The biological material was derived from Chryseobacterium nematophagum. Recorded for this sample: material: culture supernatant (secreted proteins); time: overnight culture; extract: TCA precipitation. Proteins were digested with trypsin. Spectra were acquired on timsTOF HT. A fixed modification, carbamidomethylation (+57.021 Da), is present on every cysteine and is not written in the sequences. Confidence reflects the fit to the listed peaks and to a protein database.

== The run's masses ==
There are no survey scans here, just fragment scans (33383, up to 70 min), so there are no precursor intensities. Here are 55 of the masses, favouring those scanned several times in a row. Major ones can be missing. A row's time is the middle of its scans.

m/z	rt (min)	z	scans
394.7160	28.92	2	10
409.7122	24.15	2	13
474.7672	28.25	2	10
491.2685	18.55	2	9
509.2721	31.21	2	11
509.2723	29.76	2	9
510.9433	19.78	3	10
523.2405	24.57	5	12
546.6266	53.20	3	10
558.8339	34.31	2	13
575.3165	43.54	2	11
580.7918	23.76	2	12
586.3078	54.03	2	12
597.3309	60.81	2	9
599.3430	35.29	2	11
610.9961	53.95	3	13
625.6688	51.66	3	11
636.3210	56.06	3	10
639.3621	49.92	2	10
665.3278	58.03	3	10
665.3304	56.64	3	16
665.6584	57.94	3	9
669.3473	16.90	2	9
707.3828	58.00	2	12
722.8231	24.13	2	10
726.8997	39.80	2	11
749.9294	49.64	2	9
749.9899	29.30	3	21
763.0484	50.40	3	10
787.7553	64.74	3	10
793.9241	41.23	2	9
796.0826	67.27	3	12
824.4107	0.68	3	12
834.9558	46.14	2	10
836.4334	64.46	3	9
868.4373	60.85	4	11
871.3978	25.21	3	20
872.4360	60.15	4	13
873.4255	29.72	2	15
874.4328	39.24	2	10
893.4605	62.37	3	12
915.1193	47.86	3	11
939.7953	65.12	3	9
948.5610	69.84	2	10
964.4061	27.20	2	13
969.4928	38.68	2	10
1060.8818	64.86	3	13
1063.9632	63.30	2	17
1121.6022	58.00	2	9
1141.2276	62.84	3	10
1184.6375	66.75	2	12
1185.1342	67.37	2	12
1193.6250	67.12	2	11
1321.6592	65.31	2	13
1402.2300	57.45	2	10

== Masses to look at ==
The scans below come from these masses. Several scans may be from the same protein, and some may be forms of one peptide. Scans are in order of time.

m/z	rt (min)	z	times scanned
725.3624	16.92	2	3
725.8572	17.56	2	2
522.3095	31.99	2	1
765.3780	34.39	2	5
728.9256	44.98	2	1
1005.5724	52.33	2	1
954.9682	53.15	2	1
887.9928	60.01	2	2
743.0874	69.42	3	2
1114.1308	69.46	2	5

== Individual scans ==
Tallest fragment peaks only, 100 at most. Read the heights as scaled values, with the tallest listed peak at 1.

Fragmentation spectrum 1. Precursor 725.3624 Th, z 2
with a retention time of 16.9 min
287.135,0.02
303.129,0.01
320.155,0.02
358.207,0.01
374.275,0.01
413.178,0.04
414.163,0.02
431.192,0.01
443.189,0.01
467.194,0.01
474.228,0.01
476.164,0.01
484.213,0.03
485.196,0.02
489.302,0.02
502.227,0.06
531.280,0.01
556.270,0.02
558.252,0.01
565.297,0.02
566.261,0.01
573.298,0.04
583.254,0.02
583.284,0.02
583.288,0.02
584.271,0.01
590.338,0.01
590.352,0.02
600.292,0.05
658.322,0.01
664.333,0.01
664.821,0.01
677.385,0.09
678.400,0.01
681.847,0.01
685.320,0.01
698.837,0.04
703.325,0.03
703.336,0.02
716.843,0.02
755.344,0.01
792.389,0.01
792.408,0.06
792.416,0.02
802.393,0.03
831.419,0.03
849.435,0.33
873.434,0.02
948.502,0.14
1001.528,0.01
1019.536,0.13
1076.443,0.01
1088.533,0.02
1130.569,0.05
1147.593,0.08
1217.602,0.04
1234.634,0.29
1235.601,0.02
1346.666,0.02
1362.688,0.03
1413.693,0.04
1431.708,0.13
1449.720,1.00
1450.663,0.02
Annotated peaks:
  374.275 y3
  489.302 y4
  590.352 y5
  677.385 y6
  792.408 y7
  849.435 y8
  948.502 y9
  1019.536 y10
  1147.593 y11
  1234.634 y12
  1362.688 y13
  681.847 y13++
  303.129 b3
  431.192 b4
  502.227 b5
  658.322 b7
  1076.443 b11
  831.419 y8-H2O
  1001.528 y10-H2O
  1130.569 y11-NH3
  565.297 y11-H2O++
  1217.602 y12-NH3
  413.178 b4-H2O
  414.163 b4-NH3
  484.213 b5-H2O
  485.196 b5-NH3
  583.284 b6-H2O
  584.271 b6-NH3
  755.344 b8-H2O
  474.228 a5
  716.843 precursor-NH3++
  1449.720 precursor
  287.135 SQA internal
Sequence: SQSQAVGDSTDKVK (firm)

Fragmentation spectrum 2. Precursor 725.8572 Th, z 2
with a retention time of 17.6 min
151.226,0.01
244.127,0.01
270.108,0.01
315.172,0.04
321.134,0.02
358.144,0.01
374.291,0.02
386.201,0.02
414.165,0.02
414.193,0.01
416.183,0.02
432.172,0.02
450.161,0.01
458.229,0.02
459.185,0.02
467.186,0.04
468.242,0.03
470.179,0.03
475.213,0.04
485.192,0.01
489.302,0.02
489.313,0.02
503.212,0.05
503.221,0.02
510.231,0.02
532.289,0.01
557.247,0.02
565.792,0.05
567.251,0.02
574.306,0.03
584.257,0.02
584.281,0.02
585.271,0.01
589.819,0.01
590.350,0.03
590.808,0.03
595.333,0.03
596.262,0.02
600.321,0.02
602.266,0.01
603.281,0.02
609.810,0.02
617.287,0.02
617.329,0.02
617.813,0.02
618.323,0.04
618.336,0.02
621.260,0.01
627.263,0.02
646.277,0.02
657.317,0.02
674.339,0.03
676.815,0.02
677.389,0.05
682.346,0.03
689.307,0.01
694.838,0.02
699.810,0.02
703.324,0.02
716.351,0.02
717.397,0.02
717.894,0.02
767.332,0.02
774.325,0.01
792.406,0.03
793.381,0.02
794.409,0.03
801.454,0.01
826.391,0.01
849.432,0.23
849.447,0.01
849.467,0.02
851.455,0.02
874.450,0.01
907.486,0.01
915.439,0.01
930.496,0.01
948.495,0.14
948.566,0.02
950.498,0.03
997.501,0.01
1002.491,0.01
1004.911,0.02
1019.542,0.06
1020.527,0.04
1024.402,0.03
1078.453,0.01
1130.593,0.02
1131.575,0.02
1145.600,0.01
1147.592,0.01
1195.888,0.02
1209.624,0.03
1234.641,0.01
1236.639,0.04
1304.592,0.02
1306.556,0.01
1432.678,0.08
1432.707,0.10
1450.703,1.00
Compared with scan 1, the neutral mass is about 0.99 Da heavier. The peaks in common include scan 1's y5, y6, y7, y8, y9, y10, y11 and y12. Moved by the same mass, divided by the ion's charge: that scan's b4 to 432.172, b5 to 503.212, y13++ to 682.346.
Annotated peaks:
  489.302 y4
  590.350 y5
  677.389 y6
  792.406 y7
  849.432 y8
  948.495 y9
  1019.542 y10
  1147.592 y11
  574.306 y11++
  1234.641 y12
  617.813 y12++
  682.346 y13++
  432.172 b4
  503.212 b5
  774.325 b8
  1304.592 b13
  930.496 y9-H2O
  1002.491 y10-NH3
  565.792 y11-NH3++
  414.165 b4-H2O
  485.192 b5-H2O
  584.257 b6-H2O
  475.213 a5
  1450.703 precursor
  386.201 SQAV internal
Sequence: SQ[+0.9840]SQAVGDSTDKVK (firm)

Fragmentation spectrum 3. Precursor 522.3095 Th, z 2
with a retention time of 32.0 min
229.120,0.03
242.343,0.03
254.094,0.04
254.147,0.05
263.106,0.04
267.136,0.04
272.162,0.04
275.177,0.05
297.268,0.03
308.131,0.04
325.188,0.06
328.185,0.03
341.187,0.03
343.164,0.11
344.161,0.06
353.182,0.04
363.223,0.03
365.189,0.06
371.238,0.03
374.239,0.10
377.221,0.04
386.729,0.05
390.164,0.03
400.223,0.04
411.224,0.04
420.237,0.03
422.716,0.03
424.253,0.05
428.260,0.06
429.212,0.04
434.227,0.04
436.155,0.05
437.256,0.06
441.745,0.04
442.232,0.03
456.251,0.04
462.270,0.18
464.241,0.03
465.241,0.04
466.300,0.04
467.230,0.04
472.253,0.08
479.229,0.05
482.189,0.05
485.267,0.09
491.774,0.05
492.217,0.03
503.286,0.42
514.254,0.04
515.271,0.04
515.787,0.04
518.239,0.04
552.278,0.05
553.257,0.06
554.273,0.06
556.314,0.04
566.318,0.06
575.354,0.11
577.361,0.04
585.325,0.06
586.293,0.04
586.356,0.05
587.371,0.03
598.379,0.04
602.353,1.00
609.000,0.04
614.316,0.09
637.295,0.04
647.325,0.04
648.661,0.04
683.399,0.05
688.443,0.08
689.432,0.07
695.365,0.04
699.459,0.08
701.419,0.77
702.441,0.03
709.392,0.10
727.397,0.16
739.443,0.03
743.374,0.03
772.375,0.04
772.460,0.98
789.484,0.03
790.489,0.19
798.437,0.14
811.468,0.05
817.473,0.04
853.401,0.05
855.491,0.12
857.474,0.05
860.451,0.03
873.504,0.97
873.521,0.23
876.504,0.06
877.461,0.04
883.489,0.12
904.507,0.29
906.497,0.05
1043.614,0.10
Annotated peaks:
  374.239 y3
  503.286 y4
  602.353 y5
  701.419 y6
  772.460 y7
  386.729 y7++
  873.504 y8
  437.256 y8++
  272.162 b3
  485.267 y4-H2O
  585.325 y5-NH3
  683.399 y6-H2O
  855.491 y8-H2O
  254.147 b3-H2O
  325.188 b4-H2O
  424.253 b5-H2O
  1043.614 precursor
  229.120 VE internal
  328.185 VVE internal
  343.164 VEN internal
  442.232 VVEN internal
Sequence: AVTAVVENLK (firm)

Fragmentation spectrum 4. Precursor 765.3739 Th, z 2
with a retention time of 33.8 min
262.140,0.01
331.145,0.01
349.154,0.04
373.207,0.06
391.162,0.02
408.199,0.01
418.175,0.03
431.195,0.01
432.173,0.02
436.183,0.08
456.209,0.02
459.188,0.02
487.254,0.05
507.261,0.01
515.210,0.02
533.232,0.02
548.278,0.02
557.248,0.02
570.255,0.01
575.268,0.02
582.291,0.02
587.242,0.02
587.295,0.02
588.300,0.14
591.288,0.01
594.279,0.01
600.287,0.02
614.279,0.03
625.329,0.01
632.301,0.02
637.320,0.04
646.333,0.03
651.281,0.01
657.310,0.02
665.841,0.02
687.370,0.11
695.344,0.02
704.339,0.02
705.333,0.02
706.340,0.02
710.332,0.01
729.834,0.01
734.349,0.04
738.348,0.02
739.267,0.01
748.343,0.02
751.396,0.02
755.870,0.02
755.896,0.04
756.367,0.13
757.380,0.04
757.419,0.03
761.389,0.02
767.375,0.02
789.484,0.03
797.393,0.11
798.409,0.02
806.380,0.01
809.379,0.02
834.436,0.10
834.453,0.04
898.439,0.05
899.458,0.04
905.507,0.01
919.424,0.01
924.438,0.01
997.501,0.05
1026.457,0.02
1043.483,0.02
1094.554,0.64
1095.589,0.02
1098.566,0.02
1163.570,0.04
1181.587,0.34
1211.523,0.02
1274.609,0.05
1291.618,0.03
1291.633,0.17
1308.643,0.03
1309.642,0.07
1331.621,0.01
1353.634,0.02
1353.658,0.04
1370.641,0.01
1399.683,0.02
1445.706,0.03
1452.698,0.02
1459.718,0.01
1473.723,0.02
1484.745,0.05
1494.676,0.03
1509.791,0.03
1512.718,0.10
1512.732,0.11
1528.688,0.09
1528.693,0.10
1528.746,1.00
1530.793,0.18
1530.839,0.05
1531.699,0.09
Annotated peaks:
  373.207 y3
  487.254 y4
  588.300 y5
  687.370 y6
  834.436 y7
  997.501 y8
  1094.554 y9
  1181.587 y10
  1309.642 y11
  349.154 b3
  436.183 b4
  533.232 b5
  1043.483 b9
  1163.570 y10-H2O
  582.291 y10-H2O++
  1291.633 y11-H2O
  331.145 b3-H2O
  418.175 b4-H2O
  1026.457 b9-NH3
  756.367 precursor-H2O++
  507.261 PYFV internal
Sequence: GYQSPYFVTNPEK (firm)

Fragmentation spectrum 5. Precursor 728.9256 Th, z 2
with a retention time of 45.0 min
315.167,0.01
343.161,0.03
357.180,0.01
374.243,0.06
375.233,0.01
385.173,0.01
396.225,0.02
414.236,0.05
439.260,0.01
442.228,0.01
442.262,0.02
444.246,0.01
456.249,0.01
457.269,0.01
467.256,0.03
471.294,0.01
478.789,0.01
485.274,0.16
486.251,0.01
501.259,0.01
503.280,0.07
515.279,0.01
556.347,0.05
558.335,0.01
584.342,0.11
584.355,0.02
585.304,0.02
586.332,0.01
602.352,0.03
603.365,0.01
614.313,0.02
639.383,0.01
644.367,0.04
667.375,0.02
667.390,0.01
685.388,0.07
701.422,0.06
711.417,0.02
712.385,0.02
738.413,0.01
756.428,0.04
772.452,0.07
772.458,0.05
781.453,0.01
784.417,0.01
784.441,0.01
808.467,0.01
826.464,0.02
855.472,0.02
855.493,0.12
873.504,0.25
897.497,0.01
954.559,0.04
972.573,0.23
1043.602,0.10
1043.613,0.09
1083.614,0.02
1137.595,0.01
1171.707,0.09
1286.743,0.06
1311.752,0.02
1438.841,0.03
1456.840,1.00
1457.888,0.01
Against scan 3, the neutral mass is about 413.23 Da heavier. Shared peaks include that scan's y3, y4, y5, y6, y7 and y8. Moved by the same mass: that scan's b3 to 685.388 (b7 here).
Annotated peaks:
  374.243 y3
  503.280 y4
  602.352 y5
  701.422 y6
  772.458 y7
  873.504 y8
  972.573 y9
  1043.613 y10
  1171.707 y11
  1286.743 y12
  414.236 b4
  485.274 b5
  584.342 b6
  685.388 b7
  756.428 b8
  855.493 b9
  954.559 b10
  1083.614 b11
  486.251 y4-NH3
  396.225 b4-H2O
  467.256 b5-H2O
  667.375 b7-H2O
  738.413 b8-H2O
  556.347 a6
  1456.840 precursor
  315.167 DKA internal
  343.161 VEN internal
  357.180 ENL internal
  442.228 VVEN internal
  456.249 VENL internal
Sequence: GIDKAVTAVVENLK (firm)

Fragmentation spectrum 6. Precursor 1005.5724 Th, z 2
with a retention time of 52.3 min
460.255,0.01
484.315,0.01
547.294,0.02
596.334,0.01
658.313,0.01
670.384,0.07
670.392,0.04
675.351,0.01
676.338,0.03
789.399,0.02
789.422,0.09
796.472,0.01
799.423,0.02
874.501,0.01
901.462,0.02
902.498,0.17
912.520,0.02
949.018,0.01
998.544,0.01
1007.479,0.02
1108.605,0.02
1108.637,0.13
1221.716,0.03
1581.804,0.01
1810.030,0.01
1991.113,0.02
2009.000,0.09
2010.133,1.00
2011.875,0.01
Annotated peaks:
  460.255 y5
  670.392 y7
  799.423 y8
  912.520 y9
  1108.637 y11
  1221.716 y12
  796.472 y15++
  1810.030 y17
  949.018 y18++
  547.294 b5
  676.338 b6
  789.422 b7
  902.498 b8
  658.313 b6-H2O
  2010.133 precursor
  484.315 KELL internal
Sequence: ISSMKELLPVLEPIAQGGK (firm)

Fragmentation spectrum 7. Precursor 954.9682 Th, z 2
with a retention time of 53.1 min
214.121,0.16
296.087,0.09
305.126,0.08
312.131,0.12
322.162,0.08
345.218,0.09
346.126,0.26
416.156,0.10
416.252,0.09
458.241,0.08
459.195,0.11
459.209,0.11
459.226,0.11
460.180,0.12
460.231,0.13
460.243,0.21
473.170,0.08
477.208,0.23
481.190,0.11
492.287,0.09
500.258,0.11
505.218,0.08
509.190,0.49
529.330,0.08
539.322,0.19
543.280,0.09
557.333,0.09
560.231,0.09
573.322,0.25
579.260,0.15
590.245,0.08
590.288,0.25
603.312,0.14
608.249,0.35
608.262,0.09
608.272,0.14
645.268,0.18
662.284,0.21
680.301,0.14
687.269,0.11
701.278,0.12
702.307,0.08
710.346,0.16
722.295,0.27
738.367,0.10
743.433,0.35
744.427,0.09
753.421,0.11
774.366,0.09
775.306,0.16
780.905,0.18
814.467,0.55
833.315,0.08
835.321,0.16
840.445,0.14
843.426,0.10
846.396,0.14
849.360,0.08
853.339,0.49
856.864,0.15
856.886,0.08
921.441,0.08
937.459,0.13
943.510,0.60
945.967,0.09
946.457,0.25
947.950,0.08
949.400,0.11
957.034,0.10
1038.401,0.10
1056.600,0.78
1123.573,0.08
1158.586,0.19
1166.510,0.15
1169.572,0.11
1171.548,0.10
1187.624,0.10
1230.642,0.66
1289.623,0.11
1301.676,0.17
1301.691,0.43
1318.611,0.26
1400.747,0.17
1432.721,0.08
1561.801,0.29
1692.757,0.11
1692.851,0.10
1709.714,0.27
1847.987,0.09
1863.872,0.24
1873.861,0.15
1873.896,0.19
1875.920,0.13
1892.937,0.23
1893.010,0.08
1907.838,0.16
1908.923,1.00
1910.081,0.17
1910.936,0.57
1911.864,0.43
Annotated peaks:
  345.218 y3
  460.243 y4
  573.322 y5
  743.433 y7
  814.467 y8
  943.510 y9
  1056.600 y10
  1187.624 y11
  1301.676 y12
  1400.747 y13
  1692.851 y15
  346.126 b3
  509.190 b4
  608.262 b5
  722.295 b6
  853.339 b7
  1166.510 b10
  590.245 b5-H2O
  835.321 b7-H2O
  949.400 b8-NH3
  1318.611 b12-H2O
  481.190 a4
  945.967 precursor-H2O++
  946.457 precursor-NH3++
  1908.923 precursor
  458.241 VNML internal
Sequence: TDEYVNMLEAGIIDPTK (firm)
Likely co-fragmented peptide: WYQTTPDNLEAVMTLK (2+), giving y4 492.287, b4 579.260, b5 680.301, y11 1230.642

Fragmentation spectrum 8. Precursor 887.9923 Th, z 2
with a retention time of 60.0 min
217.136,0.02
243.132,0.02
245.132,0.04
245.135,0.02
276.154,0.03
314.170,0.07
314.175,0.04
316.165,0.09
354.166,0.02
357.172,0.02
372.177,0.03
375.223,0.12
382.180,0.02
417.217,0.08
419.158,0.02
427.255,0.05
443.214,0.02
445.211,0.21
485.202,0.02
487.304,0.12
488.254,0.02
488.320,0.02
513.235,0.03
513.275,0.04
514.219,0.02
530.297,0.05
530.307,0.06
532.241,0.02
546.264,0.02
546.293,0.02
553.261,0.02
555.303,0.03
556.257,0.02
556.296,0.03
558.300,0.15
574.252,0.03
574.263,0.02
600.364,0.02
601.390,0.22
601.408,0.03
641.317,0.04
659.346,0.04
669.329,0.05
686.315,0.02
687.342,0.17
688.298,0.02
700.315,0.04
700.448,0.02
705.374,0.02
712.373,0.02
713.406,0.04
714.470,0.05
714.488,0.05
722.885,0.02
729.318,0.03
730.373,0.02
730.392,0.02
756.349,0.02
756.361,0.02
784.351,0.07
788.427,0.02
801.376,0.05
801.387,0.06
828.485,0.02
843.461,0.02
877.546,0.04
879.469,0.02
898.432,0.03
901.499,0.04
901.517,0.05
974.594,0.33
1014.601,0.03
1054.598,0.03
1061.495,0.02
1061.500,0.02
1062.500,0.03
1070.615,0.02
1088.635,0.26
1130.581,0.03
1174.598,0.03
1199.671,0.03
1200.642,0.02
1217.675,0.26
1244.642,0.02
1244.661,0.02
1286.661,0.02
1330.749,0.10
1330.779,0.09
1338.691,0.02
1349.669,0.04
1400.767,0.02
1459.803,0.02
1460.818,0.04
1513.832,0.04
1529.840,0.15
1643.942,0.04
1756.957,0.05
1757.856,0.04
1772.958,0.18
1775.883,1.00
Annotated peaks:
  276.154 y2
  375.223 y3
  601.390 y5
  714.470 y6
  877.546 y7
  974.594 y8
  1088.635 y9
  1217.675 y10
  1330.749 y11
  1459.803 y12
  730.392 y12++
  1643.942 y14
  245.132 b2
  316.165 b3
  445.211 b4
  558.300 b5
  687.342 b6
  801.376 b7
  898.432 b8
  1061.500 b9
  1174.598 b10
  1400.767 b12
  1070.615 y9-H2O
  1199.671 y10-H2O
  1200.642 y10-NH3
  1513.832 y13-NH3
  669.329 b6-H2O
  784.351 b7-NH3
  217.136 a2
  417.217 a4
  530.297 a5
  659.346 a6
  879.469 precursor-NH3++
  243.132 EL internal
  314.170 LAE internal
  354.166 ELE-H2O internal
  372.177 ELE internal
  427.255 LAEL internal
  443.214 AELE internal
  1062.500 b9 isotope
  1460.818 y12 isotope
Sequence: MLAELENPYILLVEK (firm)

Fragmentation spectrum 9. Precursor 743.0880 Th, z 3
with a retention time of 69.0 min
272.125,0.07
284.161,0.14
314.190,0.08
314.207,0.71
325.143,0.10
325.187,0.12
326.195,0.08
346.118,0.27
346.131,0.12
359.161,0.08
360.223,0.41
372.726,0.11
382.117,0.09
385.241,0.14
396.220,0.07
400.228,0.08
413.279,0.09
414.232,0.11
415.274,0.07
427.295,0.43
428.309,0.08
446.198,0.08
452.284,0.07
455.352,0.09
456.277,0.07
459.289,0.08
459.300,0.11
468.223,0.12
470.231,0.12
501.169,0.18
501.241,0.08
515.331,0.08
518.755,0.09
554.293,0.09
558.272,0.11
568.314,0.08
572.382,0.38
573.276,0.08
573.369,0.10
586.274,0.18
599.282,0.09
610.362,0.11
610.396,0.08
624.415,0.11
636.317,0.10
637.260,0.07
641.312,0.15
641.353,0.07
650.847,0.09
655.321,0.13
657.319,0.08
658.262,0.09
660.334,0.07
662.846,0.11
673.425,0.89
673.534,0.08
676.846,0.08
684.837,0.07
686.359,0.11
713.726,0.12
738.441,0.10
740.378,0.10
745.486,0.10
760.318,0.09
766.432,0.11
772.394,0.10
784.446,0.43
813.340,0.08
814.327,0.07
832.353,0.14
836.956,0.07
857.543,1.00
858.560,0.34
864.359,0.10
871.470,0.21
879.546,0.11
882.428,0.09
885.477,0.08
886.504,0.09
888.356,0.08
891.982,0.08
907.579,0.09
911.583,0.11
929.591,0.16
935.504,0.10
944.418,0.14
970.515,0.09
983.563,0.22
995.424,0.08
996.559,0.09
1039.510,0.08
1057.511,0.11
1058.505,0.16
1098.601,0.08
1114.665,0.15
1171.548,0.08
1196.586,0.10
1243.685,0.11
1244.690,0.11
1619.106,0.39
Annotated peaks:
  360.223 y3
  459.289 y4
  572.382 y5
  673.425 y6
  857.543 y8
  1114.665 y11
  1243.685 y12
  314.207 b3
  427.295 b4
  885.477 b8
  456.277 y9-NH3++
  891.982 y17-H2O++
  738.441 b7-H2O
  385.241 ATLV internal
  1244.690 y12 isotope
Sequence: SLLIISEEVEGEALATLVVNK (firm)

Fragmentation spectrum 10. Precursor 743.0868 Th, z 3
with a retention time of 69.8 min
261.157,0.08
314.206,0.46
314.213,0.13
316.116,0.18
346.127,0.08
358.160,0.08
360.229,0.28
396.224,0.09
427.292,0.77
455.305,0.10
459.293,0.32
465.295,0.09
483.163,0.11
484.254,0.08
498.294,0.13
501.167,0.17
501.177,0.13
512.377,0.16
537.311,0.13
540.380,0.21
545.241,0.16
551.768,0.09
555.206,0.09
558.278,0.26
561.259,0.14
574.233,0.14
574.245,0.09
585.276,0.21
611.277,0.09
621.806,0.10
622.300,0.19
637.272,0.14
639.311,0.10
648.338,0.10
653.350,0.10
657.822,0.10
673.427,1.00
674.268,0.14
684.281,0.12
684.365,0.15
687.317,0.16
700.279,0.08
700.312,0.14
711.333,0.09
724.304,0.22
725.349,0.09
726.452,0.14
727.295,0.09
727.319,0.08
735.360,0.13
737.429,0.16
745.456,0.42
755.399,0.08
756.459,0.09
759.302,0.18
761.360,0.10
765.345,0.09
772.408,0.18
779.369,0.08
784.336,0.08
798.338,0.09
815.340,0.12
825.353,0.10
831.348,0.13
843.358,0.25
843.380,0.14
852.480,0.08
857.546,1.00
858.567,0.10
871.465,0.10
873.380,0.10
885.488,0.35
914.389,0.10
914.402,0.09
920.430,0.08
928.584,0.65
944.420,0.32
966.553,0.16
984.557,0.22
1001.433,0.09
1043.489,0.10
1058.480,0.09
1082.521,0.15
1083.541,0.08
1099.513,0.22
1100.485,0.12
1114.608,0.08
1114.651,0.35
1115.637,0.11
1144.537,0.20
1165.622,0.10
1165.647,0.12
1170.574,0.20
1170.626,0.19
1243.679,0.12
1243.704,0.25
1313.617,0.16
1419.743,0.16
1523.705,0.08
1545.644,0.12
The same precursor as scan 9. The peaks in common include that scan's b4, b8, y3, y4, y6, y8, y11 and y12.
Annotated peaks:
  261.157 y2
  360.229 y3
  459.293 y4
  673.427 y6
  857.546 y8
  928.584 y9
  1114.651 y11
  1243.679 y12
  314.206 b3
  427.292 b4
  540.380 b5
  756.459 b7
  885.488 b8
  984.557 b9
  1170.626 b11
  726.452 y7-H2O
  966.553 b9-H2O
  316.116 EGE internal
  346.127 SEE internal
  358.160 EEV internal
Sequence: SLLIISEEVEGEALATLVVNK (firm)

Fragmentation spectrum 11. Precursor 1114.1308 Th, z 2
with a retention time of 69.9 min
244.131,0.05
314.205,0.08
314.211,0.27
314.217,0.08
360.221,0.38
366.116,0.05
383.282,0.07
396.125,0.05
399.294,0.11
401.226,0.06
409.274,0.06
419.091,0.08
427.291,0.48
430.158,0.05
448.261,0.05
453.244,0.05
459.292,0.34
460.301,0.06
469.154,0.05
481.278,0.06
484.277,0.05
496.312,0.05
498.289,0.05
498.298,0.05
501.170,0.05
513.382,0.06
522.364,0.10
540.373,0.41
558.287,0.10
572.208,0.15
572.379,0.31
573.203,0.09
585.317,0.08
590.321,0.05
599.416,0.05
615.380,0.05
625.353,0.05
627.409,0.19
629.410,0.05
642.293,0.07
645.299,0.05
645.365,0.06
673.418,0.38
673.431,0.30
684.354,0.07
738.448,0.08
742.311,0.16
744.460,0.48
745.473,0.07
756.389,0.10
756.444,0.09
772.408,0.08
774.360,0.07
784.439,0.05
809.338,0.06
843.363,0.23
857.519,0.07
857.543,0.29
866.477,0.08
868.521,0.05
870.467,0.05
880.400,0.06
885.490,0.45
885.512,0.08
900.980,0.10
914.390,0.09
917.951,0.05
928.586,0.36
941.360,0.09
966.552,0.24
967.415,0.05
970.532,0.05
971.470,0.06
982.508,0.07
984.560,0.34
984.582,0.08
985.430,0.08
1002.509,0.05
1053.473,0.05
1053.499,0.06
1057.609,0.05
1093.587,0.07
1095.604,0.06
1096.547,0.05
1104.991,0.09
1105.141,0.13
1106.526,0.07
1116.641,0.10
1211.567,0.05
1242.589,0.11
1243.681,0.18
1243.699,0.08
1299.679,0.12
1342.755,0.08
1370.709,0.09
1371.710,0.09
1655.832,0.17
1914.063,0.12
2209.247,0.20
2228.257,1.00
Same neutral mass as scan 9, at another charge. Shared peaks include scan 9's b4, b8, y3, y4, y5, y6, y8 and y12.
Annotated peaks:
  360.221 y3
  459.292 y4
  572.379 y5
  673.418 y6
  744.460 y7
  857.543 y8
  928.586 y9
  1057.609 y10
  1243.681 y12
  1342.755 y13
  900.980 y17++
  1914.063 y18
  314.205 b3
  427.291 b4
  540.373 b5
  627.409 b6
  756.444 b7
  885.490 b8
  984.560 b9
  1299.679 b12
  1370.709 b13
  244.131 y2-NH3
  409.274 b4-H2O
  522.364 b5-H2O
  738.448 b7-H2O
  966.552 b9-H2O
  1095.604 b10-H2O
  399.294 a4
  1105.141 precursor-H2O++
  1371.710 b13 isotope
Sequence: SLLIISEEVEGEALATLVVNK (firm)

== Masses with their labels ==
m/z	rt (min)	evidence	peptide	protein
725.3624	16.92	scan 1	SQSQAVGDSTDKVK	groL
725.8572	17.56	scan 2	SQ[+0.9840]SQAVGDSTDKVK	groL
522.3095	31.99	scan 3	AVTAVVENLK	groL
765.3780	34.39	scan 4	GYQSPYFVTNPEK	groL
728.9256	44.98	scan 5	GIDKAVTAVVENLK	groL
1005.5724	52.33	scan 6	ISSMKELLPVLEPIAQGGK	groL
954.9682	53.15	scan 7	TDEYVNMLEAGIIDPTK	groL
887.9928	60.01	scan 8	MLAELENPYILLVEK	groL
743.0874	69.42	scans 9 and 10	SLLIISEEVEGEALATLVVNK	groL
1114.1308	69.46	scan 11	SLLIISEEVEGEALATLVVNK	groL

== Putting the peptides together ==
- Scans 1, 2, 3, 4, 5, 6, 7, 8, 9, 10 and 11: 8 peptides of Chaperonin GroEL (groL, A0A3M7L5K1). These scans cover residues 118-145, 198-225, 227-266 and 482-498 of its 541 residues.